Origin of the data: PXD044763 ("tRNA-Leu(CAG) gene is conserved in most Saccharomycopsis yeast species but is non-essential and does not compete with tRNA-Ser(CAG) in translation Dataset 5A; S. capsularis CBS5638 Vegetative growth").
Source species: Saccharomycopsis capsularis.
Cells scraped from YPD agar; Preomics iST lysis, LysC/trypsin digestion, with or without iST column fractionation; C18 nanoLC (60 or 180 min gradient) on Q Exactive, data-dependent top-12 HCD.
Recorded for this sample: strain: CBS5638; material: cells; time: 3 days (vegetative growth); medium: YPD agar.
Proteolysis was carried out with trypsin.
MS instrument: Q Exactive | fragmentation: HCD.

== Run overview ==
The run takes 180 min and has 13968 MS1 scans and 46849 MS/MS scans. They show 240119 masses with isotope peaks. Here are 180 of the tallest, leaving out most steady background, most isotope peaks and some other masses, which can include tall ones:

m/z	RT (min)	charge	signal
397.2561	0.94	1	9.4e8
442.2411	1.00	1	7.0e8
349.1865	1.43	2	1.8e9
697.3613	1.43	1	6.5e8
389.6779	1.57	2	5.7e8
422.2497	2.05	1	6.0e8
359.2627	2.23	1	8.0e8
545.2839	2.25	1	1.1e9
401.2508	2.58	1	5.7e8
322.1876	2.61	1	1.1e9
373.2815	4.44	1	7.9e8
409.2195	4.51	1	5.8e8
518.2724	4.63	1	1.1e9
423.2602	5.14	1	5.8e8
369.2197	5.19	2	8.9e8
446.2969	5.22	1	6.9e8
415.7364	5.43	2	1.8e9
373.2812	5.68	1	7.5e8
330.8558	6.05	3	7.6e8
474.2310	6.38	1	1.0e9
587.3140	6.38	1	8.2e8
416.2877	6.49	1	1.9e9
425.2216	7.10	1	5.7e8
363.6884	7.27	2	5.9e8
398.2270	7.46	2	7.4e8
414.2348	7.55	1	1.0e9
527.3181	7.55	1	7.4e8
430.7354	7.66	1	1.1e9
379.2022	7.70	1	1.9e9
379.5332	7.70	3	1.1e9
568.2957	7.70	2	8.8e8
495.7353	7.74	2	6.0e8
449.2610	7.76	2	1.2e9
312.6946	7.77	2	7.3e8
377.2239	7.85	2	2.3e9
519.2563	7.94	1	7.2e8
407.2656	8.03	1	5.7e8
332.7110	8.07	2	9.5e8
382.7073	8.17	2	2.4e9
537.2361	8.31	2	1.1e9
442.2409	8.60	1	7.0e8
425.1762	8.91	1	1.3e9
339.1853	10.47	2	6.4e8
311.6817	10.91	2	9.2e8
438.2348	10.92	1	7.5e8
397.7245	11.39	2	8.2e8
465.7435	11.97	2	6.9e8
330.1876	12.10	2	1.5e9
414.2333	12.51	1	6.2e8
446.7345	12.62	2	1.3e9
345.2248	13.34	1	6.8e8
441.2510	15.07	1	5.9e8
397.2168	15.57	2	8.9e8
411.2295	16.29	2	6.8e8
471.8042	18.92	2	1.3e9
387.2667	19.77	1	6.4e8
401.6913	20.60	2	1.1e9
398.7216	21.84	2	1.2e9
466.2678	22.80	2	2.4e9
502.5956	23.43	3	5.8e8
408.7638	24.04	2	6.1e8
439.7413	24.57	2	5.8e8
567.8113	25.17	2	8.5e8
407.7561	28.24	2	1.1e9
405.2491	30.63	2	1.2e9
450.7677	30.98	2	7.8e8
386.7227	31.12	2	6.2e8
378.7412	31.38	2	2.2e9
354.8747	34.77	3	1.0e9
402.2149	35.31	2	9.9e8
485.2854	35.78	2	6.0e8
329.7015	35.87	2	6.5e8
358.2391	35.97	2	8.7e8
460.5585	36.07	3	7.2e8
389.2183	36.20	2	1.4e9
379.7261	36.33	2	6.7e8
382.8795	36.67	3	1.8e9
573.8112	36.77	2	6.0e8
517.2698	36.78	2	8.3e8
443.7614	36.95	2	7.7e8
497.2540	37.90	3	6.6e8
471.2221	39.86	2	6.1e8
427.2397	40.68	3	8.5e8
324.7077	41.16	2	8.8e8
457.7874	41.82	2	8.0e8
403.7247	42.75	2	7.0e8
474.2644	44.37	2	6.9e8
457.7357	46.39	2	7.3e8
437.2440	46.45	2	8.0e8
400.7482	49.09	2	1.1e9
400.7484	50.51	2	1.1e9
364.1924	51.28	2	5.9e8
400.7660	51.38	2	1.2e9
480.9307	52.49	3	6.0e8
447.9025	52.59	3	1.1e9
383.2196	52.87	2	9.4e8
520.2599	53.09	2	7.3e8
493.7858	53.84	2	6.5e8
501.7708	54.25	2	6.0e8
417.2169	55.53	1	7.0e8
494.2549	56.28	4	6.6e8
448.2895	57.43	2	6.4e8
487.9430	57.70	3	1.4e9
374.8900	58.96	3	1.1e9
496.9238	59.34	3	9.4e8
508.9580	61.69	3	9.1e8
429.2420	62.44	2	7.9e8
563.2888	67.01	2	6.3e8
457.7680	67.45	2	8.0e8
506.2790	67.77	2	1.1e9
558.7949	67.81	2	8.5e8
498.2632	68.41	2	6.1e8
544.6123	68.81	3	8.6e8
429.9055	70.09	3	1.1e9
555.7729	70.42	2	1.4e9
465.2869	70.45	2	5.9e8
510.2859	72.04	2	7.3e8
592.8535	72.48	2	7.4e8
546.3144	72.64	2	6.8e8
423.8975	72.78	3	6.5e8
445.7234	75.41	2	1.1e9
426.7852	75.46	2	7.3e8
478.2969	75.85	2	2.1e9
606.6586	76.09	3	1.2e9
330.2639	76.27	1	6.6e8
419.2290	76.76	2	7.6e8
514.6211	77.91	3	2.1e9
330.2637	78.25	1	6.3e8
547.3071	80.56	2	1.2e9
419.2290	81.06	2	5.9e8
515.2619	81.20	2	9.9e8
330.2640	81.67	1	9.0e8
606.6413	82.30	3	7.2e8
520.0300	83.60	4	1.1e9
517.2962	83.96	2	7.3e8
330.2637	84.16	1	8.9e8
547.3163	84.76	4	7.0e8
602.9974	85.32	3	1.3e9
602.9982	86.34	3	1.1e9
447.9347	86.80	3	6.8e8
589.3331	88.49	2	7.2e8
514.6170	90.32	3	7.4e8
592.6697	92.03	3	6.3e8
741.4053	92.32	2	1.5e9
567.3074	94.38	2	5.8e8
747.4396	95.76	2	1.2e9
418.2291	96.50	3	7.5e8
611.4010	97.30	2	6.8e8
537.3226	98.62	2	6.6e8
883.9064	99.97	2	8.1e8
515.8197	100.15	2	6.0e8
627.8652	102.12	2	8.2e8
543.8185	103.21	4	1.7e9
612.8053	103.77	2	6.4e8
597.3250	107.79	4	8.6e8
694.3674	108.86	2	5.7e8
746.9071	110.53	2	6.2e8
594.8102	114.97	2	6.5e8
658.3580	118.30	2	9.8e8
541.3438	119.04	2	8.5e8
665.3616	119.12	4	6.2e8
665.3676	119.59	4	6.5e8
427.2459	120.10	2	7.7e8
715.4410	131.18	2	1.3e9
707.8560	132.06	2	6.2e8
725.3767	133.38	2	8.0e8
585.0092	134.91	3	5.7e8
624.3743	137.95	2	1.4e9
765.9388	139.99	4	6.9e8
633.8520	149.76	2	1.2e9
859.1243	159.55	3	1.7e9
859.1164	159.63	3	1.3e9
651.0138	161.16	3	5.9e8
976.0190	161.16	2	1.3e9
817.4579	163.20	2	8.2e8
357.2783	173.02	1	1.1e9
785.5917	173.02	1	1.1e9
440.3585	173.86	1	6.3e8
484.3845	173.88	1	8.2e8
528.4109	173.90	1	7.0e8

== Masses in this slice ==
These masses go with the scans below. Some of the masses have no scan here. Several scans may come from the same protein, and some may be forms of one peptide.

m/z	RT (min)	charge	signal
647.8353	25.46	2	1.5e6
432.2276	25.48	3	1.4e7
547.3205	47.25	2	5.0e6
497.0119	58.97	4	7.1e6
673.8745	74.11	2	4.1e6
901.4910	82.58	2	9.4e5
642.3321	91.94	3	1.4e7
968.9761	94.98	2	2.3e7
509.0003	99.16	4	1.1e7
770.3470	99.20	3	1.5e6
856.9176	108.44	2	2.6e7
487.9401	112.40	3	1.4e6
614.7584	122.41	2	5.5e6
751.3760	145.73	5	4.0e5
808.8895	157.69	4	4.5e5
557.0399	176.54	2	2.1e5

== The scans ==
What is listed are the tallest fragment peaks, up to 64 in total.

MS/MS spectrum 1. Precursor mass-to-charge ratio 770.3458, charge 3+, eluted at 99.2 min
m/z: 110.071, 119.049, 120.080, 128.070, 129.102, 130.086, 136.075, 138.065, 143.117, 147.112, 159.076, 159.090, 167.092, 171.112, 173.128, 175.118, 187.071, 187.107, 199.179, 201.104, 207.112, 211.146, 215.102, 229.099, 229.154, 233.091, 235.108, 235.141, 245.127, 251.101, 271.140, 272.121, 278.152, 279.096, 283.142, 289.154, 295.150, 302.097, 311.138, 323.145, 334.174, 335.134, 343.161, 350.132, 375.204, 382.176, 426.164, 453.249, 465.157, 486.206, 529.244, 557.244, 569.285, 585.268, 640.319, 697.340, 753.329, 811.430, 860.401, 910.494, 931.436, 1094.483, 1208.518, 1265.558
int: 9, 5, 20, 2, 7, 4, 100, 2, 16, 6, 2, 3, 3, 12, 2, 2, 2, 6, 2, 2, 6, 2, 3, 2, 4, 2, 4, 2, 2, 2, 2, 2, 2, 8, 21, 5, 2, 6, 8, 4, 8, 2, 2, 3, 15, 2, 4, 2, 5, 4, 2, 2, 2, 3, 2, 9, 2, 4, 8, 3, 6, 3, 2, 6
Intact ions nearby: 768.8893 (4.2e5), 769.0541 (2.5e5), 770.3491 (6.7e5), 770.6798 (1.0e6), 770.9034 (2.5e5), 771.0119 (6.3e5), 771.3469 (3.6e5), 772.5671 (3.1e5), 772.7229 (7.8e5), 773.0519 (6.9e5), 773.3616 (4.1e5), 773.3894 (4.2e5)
Proposed peptides:
  VAYFYDADVGNYAYGAGHPMK, 99%
Source protein: Histone deacetylase (DASC09_049990, A0AAV5QSG5, Saccharomycopsis crataegensis)
Marked peaks: 147.112 is y1 +K; 278.152 is y2 +M; 375.204 is y3 +P; 569.285 is y5 +GH; 640.319 is y6 +A; 697.340 is y7 +G; 860.401 is y8 +Y; 931.436 is y9 +A; 1265.558 is y12 +GNY; 171.112 is b2 +VA; 334.174 is b3 +Y; 129.102 is y1-H2O; 130.086 is y1-NH3; 143.117 is a2; 159.076 is int(DA-CO); 187.071 is int(DA); 187.107 is int(DV-CO); 201.104 is int(PM-CO); 207.112 is int(AY-CO); 215.102 is int(DV); 229.099 is int(PM); 235.108 is int(AY); 251.101 is int(YD-CO); 271.140 is int(VGN); 272.121 is int(DVG); 279.096 is int(YD); 283.142 is int(YF-CO); 302.097 is int(DAD); 311.138 is int(YF); 323.145 is int(GAGH); 335.134 is int(GNY); 343.161 is int(ADVG); 350.132 is int(YDA); 382.176 is int(AYF); 426.164 is int(FYD); 465.157 is int(YDAD); 110.071 is imm. H; 120.080 is imm. F; 136.075 is imm. Y

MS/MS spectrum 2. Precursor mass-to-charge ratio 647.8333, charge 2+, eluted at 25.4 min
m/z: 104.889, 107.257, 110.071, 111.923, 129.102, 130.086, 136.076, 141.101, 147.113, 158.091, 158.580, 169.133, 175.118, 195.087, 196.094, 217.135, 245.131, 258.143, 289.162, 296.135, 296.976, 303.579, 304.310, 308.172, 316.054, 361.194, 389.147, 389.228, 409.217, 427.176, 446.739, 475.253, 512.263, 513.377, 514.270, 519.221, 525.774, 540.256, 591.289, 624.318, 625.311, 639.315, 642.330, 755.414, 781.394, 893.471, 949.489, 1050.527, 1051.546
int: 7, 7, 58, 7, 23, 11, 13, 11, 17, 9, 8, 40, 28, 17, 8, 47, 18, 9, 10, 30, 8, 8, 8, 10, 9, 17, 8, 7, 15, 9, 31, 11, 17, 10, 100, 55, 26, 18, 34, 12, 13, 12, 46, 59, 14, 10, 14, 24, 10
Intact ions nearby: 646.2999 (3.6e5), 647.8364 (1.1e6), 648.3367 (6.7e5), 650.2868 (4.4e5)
Proposed peptides:
  IMTGHLQPQGGR, 99%
Source protein: ATP-binding cassette family ATPase (DASC09_045850, A0AAV5QRS6, Saccharomycopsis crataegensis)
Marked peaks: 175.118 is y1 +R; 289.162 is y3 +GG; 514.270 is y5 +PQ; 642.330 is y6 +Q; 755.414 is y7 +L; 446.739 is y8^2 +H; 949.489 is y9 +G; 475.253 is y9^2; 1050.527 is y10 +T; 525.774 is y10^2; 591.289 is y11^2 +M; 245.131 is b2 +IM; 540.256 is b5 +TGH; 781.394 is b7 +LQ; 158.091 is y1-NH3; 625.311 is y6-NH3; 217.135 is a2; 512.263 is a5; 639.315 is precursor-NH3^2; 195.087 is int(GH); 296.135 is int(TGH); 308.172 is int(GHL); 409.217 is int(TGHL); 427.176 is int(MTGH); 110.071 is imm. H

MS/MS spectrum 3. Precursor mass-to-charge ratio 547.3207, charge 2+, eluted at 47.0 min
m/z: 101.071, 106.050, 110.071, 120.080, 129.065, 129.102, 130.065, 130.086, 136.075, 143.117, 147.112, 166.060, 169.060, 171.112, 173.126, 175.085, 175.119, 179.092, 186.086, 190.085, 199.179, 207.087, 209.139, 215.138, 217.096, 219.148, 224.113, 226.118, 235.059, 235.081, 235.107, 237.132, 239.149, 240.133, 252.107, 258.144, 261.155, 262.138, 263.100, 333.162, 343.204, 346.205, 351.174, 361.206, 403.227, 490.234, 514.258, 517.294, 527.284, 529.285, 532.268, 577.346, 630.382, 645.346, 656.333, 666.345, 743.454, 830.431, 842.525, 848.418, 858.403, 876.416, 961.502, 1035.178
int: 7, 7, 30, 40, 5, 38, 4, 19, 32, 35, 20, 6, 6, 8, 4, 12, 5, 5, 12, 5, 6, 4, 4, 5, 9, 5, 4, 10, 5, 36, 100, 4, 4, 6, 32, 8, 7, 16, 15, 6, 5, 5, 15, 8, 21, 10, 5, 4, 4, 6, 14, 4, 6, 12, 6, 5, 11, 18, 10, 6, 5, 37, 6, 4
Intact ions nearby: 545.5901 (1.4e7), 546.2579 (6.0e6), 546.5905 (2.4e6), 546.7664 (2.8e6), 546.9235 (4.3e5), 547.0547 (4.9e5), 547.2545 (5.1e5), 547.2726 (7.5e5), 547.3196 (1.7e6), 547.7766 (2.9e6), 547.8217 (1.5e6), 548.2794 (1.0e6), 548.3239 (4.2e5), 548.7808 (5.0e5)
Proposed peptides:
  NHVLLGVVDK, 99%
Source protein: Ubiquinone biosynthesis monooxygenase COQ6, mitochondrial (COQ6, A0AAV5QQH3, Saccharomycopsis crataegensis)
Marked peaks: 147.112 is y1 +K; 262.138 is y2 +D; 361.206 is y3 +V; 517.294 is y5 +GV; 630.382 is y6 +L; 743.454 is y7 +L; 842.525 is y8 +V; 252.107 is b2 +NH; 351.174 is b3 +V; 577.346 is b5 +LL; 129.102 is y1-H2O; 130.086 is y1-NH3; 235.081 is b2-NH3; 333.162 is b3-H2O; 224.113 is a2; 110.071 is imm. H

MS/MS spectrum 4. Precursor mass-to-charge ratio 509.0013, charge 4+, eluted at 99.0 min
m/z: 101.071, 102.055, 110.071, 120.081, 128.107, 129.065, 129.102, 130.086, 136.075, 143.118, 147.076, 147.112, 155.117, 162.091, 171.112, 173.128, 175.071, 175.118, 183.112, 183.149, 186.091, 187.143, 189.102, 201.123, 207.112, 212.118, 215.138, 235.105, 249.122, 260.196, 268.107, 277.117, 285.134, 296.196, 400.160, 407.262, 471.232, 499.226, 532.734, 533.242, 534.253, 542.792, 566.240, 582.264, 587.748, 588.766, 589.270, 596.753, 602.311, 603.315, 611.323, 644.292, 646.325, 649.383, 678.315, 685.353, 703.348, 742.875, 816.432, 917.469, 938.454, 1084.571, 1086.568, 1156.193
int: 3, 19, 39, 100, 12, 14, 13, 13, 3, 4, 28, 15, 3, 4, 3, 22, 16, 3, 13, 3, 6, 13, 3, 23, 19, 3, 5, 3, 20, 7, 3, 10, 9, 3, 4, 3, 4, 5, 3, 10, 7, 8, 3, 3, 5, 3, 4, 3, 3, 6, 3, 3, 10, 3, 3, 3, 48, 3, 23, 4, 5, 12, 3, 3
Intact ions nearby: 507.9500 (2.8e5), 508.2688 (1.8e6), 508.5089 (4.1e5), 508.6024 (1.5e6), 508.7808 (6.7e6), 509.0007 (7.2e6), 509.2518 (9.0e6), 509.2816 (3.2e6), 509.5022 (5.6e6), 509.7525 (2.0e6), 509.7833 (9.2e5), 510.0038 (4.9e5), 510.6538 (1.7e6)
Proposed peptides:
  TWMEYSWDDRAAIFLK via the M+1 peak, 60%
  AGAC(cam)KIWLDSDEGQELLK, 20%
Different peptides fit this precursor.
Source protein: Multifunctional fusion protein (DASC09_034610, A0AAV5QNI9, Saccharomycopsis crataegensis), if the peptide is right
Marked peaks for the first candidate: 147.112 is y1 +K; 260.196 is y2 +L; 407.262 is y3 +F; 296.196 is y5^2 +AI; 742.875 is y12^2; 129.102 is y1-H2O; 130.086 is y1-NH3; 102.055 is imm. E; 120.081 is imm. F; 136.075 is imm. Y

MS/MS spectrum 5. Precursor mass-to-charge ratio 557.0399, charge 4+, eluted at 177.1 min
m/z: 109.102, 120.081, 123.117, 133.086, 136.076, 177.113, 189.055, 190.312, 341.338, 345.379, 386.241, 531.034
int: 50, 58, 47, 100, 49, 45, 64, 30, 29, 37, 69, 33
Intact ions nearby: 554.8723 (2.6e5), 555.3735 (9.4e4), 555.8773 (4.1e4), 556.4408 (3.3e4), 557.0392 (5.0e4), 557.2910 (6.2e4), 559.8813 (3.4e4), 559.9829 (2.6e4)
Proposed peptides: none found

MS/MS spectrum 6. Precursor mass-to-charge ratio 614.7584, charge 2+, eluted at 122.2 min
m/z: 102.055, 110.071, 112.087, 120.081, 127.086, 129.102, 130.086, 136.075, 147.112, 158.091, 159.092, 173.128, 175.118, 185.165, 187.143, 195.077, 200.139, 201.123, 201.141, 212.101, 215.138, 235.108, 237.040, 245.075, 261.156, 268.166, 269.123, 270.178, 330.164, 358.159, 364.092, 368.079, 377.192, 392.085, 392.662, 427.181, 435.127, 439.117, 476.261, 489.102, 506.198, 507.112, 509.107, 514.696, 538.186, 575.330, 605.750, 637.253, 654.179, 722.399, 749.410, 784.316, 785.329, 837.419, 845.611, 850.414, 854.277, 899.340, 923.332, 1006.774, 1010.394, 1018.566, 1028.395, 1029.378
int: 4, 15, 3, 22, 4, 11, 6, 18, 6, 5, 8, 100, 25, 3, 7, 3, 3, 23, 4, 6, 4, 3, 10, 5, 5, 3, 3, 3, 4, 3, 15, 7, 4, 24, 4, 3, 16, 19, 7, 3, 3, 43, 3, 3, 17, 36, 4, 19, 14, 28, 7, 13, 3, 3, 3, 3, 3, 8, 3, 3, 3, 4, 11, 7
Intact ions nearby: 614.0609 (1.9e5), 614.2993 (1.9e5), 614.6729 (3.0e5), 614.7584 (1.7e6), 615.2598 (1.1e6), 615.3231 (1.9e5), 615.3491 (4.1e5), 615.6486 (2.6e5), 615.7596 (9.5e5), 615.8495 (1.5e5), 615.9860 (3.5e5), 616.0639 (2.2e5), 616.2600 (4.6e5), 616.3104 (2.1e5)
Proposed peptides: unknown

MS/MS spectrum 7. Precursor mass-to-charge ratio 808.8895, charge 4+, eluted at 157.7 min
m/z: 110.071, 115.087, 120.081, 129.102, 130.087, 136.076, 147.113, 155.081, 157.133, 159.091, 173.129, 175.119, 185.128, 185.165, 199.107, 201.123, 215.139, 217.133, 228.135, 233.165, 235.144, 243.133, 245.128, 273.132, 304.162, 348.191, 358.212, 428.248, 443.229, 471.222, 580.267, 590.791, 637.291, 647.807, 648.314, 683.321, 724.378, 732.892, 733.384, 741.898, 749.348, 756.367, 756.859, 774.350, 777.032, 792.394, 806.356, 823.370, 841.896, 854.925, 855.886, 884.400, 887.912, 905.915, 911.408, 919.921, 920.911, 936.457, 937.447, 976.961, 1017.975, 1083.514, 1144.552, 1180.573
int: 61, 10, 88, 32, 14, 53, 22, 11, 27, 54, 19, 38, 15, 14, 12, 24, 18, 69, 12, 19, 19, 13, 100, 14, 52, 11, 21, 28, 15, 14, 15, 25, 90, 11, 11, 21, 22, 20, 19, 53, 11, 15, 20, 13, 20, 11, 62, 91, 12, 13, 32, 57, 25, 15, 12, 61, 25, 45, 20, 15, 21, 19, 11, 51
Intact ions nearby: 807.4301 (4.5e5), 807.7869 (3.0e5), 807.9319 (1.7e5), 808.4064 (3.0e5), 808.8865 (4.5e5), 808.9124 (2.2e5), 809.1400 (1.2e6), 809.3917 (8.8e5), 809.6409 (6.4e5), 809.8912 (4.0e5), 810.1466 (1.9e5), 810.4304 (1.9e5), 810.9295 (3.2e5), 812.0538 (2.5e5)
Proposed peptides:
  VLN(deam)HC(cam)MSILSHAMDVGALTPFLWGFEER via the M+1 peak, 55%
  VLNHC(cam)MSILSHAMDVGALTPFLWGFEER via the M+2 peak, 35%
The 1 Da shift has two readings: isotope or deamidation.
Source protein: NADH-quinone oxidoreductase subunit D domain-containing protein (DASC09_020550, A0AAV5QK23, Saccharomycopsis crataegensis)
Marked peaks for the first candidate: 175.119 is y1 +R; 304.162 is y2 +E; 580.267 is y4 +FE; 637.291 is y5 +G; 823.370 is y6 +W; 936.457 is y7 +L; 1083.514 is y8 +F; 1180.573 is y9 +P; 590.791 is y9^2; 733.384 is y12^2 +ALT; 806.356 is y6-NH3; 724.378 is y12-H2O^2; 1017.975 is b19-NH3^2; 185.165 is a2; 157.133 is int(AL-CO); 173.129 is int(SI-CO); 185.128 is int(AL); 199.107 is int(TP); 201.123 is int(SI); 215.139 is int(LT); 217.133 is int(PF-CO); 228.135 is int(VGA); 245.128 is int(PF); 358.212 is int(PFL); 110.071 is imm. H; 120.081 is imm. F; 159.091 is imm. W

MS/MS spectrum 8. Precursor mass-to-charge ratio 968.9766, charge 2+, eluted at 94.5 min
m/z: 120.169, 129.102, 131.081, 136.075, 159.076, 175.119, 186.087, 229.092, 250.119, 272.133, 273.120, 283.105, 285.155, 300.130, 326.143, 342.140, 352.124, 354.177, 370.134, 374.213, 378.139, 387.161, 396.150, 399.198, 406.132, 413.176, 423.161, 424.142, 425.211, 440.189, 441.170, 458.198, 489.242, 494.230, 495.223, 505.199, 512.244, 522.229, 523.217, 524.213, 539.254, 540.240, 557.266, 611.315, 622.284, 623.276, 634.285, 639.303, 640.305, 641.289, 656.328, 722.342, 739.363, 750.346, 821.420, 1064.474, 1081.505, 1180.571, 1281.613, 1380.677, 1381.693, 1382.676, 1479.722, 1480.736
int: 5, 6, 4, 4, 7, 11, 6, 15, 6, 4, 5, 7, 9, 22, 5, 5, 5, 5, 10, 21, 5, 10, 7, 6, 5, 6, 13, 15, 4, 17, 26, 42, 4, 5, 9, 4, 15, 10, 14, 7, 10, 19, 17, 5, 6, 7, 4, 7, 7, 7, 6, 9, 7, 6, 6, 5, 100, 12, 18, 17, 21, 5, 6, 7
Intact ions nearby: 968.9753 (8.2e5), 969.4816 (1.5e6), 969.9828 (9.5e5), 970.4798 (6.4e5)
Proposed peptides:
  SANNAVVTVPAYFNDAQR, 99%
Source protein: Hsp70 family ATPase (DASC09_040250, A0AAV5QP65, Saccharomycopsis crataegensis)
Marked peaks: 175.119 is y1 +R; 374.213 is y3 +AQ; 489.242 is y4 +D; 750.346 is y6 +FN; 1081.505 is y9 +PAY; 1180.571 is y10 +V; 1281.613 is y11 +T; 1380.677 is y12 +V; 159.076 is b2 +SA; 273.120 is b3 +N; 387.161 is b4 +N; 458.198 is b5 +A; 557.266 is b6 +V; 656.328 is b7 +V; 1064.474 is y9-NH3; 370.134 is b4-NH3; 440.189 is b5-H2O; 441.170 is b5-NH3; 539.254 is b6-H2O; 540.240 is b6-NH3; 639.303 is b7-NH3; 739.363 is b8-H2O; 131.081 is a2; 186.087 is int(AN); 229.092 is int(NN); 285.155 is int(NAV); 300.130 is int(ANN); 399.198 is int(NNAV); 136.075 is imm. Y

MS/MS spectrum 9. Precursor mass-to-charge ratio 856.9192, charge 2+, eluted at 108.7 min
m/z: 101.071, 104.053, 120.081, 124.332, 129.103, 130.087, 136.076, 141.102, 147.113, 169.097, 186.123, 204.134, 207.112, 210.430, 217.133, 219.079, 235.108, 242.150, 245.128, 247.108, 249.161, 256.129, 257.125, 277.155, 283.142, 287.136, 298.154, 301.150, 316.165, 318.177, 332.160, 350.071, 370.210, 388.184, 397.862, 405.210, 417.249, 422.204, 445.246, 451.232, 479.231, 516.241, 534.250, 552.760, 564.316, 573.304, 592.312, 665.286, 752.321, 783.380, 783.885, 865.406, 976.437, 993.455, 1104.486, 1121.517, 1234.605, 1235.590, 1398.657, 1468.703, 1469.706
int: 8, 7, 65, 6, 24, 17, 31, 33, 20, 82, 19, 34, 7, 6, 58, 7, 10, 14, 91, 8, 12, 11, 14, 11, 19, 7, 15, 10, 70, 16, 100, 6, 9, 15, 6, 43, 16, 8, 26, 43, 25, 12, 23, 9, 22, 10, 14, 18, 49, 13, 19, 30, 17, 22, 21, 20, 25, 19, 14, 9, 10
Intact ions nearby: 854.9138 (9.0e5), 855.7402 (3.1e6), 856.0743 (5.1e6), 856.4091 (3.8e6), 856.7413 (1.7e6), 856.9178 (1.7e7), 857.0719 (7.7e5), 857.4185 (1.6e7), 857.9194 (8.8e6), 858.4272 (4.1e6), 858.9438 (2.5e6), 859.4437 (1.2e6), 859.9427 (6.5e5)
Proposed peptides:
  (+26)-FAAYLQQLSMESNGK, 80%
Source protein: Glucose-6-phosphate isomerase (DASC09_046100, A0AAV5QQR8, Saccharomycopsis crataegensis), if the peptide is right
Marked peaks: 147.113 is y1 +K; 204.134 is y2 +G; 318.177 is y3 +N; 405.210 is y4 +S; 534.250 is y5 +E; 665.286 is y6 +M; 752.321 is y7 +S; 865.406 is y8 +L; 993.455 is y9 +Q; 1121.517 is y10 +Q; 1234.605 is y11 +L; 1468.703 is y13 +AY; 245.128 is b2 +(+26)-FA; 316.165 is b3 +A; 479.231 is b4 +Y; 592.312 is b5 +L; 129.103 is y1-H2O; 130.087 is y1-NH3; 186.123 is y2-H2O; 301.150 is y3-NH3; 388.184 is y4-NH3; 516.241 is y5-H2O; 976.437 is y9-NH3; 1104.486 is y10-NH3; 298.154 is b3-H2O; 217.133 is a2; 451.232 is a4; 564.316 is a5; 207.112 is int(AY-CO); 219.079 is int(SM); 235.108 is int(AY); 242.150 is int(LQ); 249.161 is int(YL-CO); 257.125 is int(QQ); 277.155 is int(YL); 370.210 is int(LQQ); 101.071 is imm. Q; 104.053 is imm. M; 120.081 is imm. F; 136.076 is imm. Y; 1469.706 is y13 13C

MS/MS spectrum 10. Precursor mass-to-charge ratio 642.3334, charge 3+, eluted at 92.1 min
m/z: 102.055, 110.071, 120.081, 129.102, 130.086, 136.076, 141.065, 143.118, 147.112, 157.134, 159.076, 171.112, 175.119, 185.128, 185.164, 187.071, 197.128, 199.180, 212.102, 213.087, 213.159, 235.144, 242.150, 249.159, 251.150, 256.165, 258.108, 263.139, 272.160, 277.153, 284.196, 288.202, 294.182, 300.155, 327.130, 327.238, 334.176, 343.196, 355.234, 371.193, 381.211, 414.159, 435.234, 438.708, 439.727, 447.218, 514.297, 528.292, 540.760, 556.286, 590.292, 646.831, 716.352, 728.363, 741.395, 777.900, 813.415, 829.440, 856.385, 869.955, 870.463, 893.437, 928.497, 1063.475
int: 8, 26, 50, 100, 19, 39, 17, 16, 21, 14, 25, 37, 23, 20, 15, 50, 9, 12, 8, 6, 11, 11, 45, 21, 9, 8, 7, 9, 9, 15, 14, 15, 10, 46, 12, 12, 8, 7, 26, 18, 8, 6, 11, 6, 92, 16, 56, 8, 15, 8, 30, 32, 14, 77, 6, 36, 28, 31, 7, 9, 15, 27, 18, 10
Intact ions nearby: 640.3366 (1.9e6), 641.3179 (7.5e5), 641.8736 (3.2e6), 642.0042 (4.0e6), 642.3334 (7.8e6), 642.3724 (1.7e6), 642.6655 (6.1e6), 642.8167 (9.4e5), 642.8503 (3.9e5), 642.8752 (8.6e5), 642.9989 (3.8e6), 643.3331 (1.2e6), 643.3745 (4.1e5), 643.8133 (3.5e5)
Proposed peptides: not identified

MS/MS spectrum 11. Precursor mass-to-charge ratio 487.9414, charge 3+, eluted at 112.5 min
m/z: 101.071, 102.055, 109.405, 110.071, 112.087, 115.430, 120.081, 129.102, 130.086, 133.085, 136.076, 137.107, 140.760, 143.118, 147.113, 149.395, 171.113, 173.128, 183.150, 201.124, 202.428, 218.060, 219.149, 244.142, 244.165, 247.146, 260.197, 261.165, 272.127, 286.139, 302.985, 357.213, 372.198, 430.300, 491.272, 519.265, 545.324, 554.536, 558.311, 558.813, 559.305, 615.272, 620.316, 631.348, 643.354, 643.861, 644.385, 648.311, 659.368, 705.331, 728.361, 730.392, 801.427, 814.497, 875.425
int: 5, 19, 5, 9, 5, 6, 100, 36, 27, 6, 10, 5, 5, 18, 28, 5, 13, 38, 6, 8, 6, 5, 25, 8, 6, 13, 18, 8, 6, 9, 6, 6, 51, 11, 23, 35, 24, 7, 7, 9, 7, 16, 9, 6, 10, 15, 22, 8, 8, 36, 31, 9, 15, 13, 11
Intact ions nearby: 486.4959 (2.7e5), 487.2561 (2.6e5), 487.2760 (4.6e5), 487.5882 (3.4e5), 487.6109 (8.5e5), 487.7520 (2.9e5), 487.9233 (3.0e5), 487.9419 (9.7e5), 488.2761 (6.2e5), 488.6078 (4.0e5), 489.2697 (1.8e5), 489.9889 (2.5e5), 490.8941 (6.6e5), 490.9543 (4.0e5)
Proposed peptides:
  RSQFEGLVDGLIK, 99%
Source protein: Hsp70 family ATPase (DASC09_040250, A0AAV5QP65, Saccharomycopsis crataegensis)
Marked peaks: 147.113 is y1 +K; 260.197 is y2 +I; 430.300 is y4 +GL; 545.324 is y5 +D; 814.497 is y8 +GLV; 244.142 is b2 +RS; 372.198 is b3 +Q; 519.265 is b4 +F; 648.311 is b5 +E; 705.331 is b6 +G; 129.102 is y1-H2O; 130.086 is y1-NH3; 491.272 is a4; 620.316 is a5; 143.118 is int(GL-CO); 171.113 is int(GL); 286.139 is int(DGL); 101.071 is imm. Q; 102.055 is imm. E; 112.087 is imm. R-NH3; 120.081 is imm. F

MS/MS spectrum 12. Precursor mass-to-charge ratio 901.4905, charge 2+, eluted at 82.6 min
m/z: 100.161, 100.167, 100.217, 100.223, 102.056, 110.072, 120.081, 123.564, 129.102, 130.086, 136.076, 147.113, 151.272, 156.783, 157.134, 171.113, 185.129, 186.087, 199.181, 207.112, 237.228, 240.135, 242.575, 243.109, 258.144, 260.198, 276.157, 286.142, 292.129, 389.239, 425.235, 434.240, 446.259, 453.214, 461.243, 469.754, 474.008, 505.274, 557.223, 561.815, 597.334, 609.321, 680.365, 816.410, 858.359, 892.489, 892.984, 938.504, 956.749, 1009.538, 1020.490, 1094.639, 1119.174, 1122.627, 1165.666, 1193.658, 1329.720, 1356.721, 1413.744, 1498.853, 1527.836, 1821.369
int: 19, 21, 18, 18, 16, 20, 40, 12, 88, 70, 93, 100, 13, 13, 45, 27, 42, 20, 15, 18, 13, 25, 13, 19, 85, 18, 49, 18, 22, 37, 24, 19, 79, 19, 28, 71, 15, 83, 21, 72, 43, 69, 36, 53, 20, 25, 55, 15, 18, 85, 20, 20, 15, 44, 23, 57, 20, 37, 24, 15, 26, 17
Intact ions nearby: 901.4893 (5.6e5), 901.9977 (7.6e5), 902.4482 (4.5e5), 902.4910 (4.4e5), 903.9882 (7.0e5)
Proposed peptides:
  RVVNEPTAAALAYGLEK, 99%
Source protein: Hsp70 family ATPase (DASC09_040250, A0AAV5QP65, Saccharomycopsis crataegensis)
Marked peaks: 147.113 is y1 +K; 276.157 is y2 +E; 389.239 is y3 +L; 446.259 is y4 +G; 609.321 is y5 +Y; 680.365 is y6 +A; 434.240 is b8^2; 938.504 is b9 +A; 469.754 is b9^2; 1009.538 is b10 +A; 505.274 is b10^2; 1122.627 is b11 +L; 561.815 is b11^2; 1193.658 is b12 +A; 597.334 is b12^2; 1356.721 is b13 +Y; 1413.744 is b14 +G; 129.102 is y1-H2O; 130.086 is y1-NH3; 258.144 is y2-H2O; 425.235 is b8-H2O^2; 461.243 is b9-NH3^2; 1165.666 is a12; 892.489 is precursor-H2O^2; 892.984 is precursor-NH3^2; 157.134 is int(AL-CO); 171.113 is int(GL); 185.129 is int(AL); 292.129 is int(AYG); 102.056 is imm. E; 136.076 is imm. Y

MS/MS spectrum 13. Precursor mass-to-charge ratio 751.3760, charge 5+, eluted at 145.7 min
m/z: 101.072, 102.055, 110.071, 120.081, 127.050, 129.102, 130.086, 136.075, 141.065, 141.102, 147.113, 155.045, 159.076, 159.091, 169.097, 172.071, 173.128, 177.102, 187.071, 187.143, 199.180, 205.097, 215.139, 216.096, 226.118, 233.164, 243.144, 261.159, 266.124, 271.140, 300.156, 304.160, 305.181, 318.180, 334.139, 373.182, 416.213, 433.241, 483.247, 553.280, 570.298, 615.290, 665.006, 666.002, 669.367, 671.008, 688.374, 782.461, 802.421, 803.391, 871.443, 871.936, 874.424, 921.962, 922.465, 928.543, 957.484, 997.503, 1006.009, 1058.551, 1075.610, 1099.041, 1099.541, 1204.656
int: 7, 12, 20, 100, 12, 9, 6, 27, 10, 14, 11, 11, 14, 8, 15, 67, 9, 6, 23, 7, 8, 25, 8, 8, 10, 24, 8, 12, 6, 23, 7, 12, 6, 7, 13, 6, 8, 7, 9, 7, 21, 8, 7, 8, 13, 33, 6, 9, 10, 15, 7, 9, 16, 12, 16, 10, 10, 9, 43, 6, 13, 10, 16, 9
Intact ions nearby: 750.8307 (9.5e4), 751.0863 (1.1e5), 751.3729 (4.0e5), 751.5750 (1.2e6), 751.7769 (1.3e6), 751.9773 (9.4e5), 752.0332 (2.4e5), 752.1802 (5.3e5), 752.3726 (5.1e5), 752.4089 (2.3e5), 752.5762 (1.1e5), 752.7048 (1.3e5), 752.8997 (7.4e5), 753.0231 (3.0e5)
Proposed peptides:
  GNVFTNYQTGTILFGEPATNAQHSFFQLVHQGTK, 90%
Source protein: Glucose-6-phosphate isomerase (DASC09_046100, A0AAV5QQR8, Saccharomycopsis crataegensis)
Marked peaks: 147.113 is y1 +K; 305.181 is y3 +GT; 433.241 is y4 +Q; 570.298 is y5 +H; 669.367 is y6 +V; 1204.656 is y10; 871.443 is y15^2; 921.962 is y16^2 +T; 957.484 is y17^2 +A; 1006.009 is y18^2 +P; 671.008 is y18^3; 1099.041 is y20^2 +GE; 172.071 is b2 +GN; 271.140 is b3 +V; 129.102 is y1-H2O; 130.086 is y1-NH3; 416.213 is y4-NH3; 997.503 is y18-NH3^2; 155.045 is b2-NH3; 615.290 is b6-H2O; 243.144 is a3; 141.065 is int(TG-H2O); 141.102 is int(PA-CO); 159.076 is int(TG); 169.097 is int(PA); 177.102 is int(FG-CO); 187.071 is int(GE); 187.143 is int(TI-CO); 205.097 is int(FG); 215.139 is int(TI); 216.096 is int(TN); 233.164 is int(LF-CO); 261.159 is int(LF); 266.124 is int(QH); 318.180 is int(LFG); 334.139 is int(FGE); 101.072 is imm. Q; 102.055 is imm. E; 110.071 is imm. H; 120.081 is imm. F; 136.075 is imm. Y; 922.465 is y16^2 13C; 1099.541 is y20^2 13C

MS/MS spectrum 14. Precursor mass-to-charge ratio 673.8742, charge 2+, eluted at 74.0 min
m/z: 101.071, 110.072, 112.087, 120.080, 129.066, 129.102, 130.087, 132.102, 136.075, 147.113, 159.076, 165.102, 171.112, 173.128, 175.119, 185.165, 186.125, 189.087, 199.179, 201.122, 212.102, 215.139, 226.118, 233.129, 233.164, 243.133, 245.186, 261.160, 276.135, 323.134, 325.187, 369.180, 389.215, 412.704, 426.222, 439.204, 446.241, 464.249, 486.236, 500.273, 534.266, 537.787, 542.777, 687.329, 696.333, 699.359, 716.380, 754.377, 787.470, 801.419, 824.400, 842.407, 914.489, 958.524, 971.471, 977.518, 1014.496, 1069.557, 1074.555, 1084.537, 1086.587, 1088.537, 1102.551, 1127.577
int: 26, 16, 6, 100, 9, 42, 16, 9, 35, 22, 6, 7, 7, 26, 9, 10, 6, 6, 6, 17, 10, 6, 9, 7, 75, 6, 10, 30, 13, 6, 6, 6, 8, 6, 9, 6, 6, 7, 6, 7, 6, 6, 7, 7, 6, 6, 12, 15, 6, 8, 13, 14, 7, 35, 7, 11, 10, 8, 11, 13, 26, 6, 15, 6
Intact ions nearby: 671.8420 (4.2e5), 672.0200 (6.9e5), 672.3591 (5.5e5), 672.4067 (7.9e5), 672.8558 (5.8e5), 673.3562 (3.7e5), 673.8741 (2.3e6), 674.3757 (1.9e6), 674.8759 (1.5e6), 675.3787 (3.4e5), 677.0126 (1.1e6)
Proposed peptides:
  IFQGNRPTTSIL, 99%
Source protein: Glucose-6-phosphate isomerase (DASC09_046100, A0AAV5QQR8, Saccharomycopsis crataegensis)
Marked peaks: 132.102 is y1 +L; 245.186 is y2 +I; 787.470 is y7; 958.524 is y9 +GN; 1086.587 is y10 +Q; 261.160 is b2 +IF; 389.215 is b3 +Q; 446.241 is b4 +G; 716.380 is b6 +NR; 914.489 is b8 +PT; 1102.551 is b10 +TS; 1069.557 is y10-NH3; 699.359 is b6-NH3; 1084.537 is b10-H2O; 542.777 is b10-H2O^2; 233.164 is a2; 173.128 is int(SI-CO); 189.087 is int(TS); 201.122 is int(SI); 276.135 is int(FQ); 500.273 is int(PTTSI); 101.071 is imm. Q; 112.087 is imm. R-NH3; 120.080 is imm. F

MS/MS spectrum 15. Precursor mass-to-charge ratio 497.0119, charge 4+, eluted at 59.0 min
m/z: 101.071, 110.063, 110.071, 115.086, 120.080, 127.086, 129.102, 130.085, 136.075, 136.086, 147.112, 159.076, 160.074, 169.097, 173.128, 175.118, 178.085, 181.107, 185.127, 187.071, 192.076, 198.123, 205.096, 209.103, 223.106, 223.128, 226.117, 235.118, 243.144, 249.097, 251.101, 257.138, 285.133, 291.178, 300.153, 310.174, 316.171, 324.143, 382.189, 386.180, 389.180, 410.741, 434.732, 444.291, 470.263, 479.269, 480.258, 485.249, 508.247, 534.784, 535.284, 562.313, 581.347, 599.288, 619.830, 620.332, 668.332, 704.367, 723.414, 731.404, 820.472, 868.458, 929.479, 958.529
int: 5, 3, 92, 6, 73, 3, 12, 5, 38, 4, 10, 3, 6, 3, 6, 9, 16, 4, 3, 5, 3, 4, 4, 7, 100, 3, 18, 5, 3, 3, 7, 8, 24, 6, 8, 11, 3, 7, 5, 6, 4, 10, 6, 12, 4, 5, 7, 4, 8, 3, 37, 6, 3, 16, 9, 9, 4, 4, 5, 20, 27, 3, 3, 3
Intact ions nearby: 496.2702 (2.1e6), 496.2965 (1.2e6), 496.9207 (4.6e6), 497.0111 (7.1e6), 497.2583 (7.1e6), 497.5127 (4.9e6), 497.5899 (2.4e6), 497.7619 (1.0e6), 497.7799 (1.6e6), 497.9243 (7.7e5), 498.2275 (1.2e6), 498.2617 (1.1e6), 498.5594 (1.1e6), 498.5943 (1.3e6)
Proposed peptides:
  HFTVNFGPQHPAAHGVLR, 99%
Source protein: NADH-quinone oxidoreductase subunit D domain-containing protein (DASC09_020550, A0AAV5QK23, Saccharomycopsis crataegensis)
Marked peaks: 175.118 is y1 +R; 444.291 is y4 +GVL; 581.347 is y5 +H; 291.178 is y5^2; 723.414 is y7 +AA; 820.472 is y8 +P; 410.741 is y8^2; 479.269 is y9^2 +H; 620.332 is y12^2 +GPQ; 285.133 is b2 +HF; 386.180 is b3 +T; 485.249 is b4 +V; 599.288 is b5 +N; 300.153 is b5^2; 534.784 is y10-NH3^2; 257.138 is a2; 169.097 is int(PA); 181.107 is int(AH-CO); 198.123 is int(PQ-CO); 205.096 is int(FG); 209.103 is int(AH); 226.117 is int(PQ); 235.118 is int(HP); 101.071 is imm. Q; 110.071 is imm. H; 120.080 is imm. F

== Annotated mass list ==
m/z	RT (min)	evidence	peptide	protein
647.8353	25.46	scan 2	IMTGHLQPQGGR	ATP-binding cassette family ATPase (A0AAV5QRS6)
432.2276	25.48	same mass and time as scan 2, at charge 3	IMTGHLQPQGGR	ATP-binding cassette family ATPase (A0AAV5QRS6)
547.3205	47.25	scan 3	NHVLLGVVDK	COQ6
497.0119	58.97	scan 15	HFTVNFGPQHPAAHGVLR	NADH-quinone oxidoreductase subunit D domain-containing protein (A0AAV5QK23)
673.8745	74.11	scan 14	IFQGNRPTTSIL	Glucose-6-phosphate isomerase (A0AAV5QQR8)
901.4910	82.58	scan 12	RVVNEPTAAALAYGLEK	Hsp70 family ATPase (A0AAV5QP65)
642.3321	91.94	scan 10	no label	-
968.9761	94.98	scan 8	SANNAVVTVPAYFNDAQR	Hsp70 family ATPase (A0AAV5QP65)
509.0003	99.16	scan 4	TWMEYSWDDRAAIFLK via the M+1 peak (uncertain)	Multifunctional fusion protein (A0AAV5QNI9), if the peptide is right
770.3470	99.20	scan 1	VAYFYDADVGNYAYGAGHPMK	Histone deacetylase (A0AAV5QSG5)
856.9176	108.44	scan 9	(+26)-FAAYLQQLSMESNGK (uncertain)	Glucose-6-phosphate isomerase (A0AAV5QQR8), if the peptide is right
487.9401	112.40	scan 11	RSQFEGLVDGLIK	Hsp70 family ATPase (A0AAV5QP65)
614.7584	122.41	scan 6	no label	-
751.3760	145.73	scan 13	GNVFTNYQTGTILFGEPATNAQHSFFQLVHQGTK	Glucose-6-phosphate isomerase (A0AAV5QQR8)
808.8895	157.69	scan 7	VLN(deam)HC(cam)MSILSHAMDVGALTPFLWGFEER via the M+1 peak (uncertain)	NADH-quinone oxidoreductase subunit D domain-containing protein (A0AAV5QK23)
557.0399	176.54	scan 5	no label	-

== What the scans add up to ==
- Scans 7 and 15: 2 peptides of NADH-quinone oxidoreductase subunit D domain-containing protein (DASC09_020550, A0AAV5QK23, Saccharomycopsis crataegensis). These scans cover residues 78-95 and 179-206 of its 462 residues.
- Scans 8, 11 and 12: 3 peptides of Hsp70 family ATPase (DASC09_040250, A0AAV5QP65, Saccharomycopsis crataegensis). These scans cover residues 159-176, 192-208 and 322-334 of its 644 residues.
- Scans 13 and 14: 2 peptides of Glucose-6-phosphate isomerase (DASC09_046100, A0AAV5QQR8, Saccharomycopsis crataegensis). These scans cover residues 377-410 and 469-480 of its 558 residues. Scan 9 may belong here too.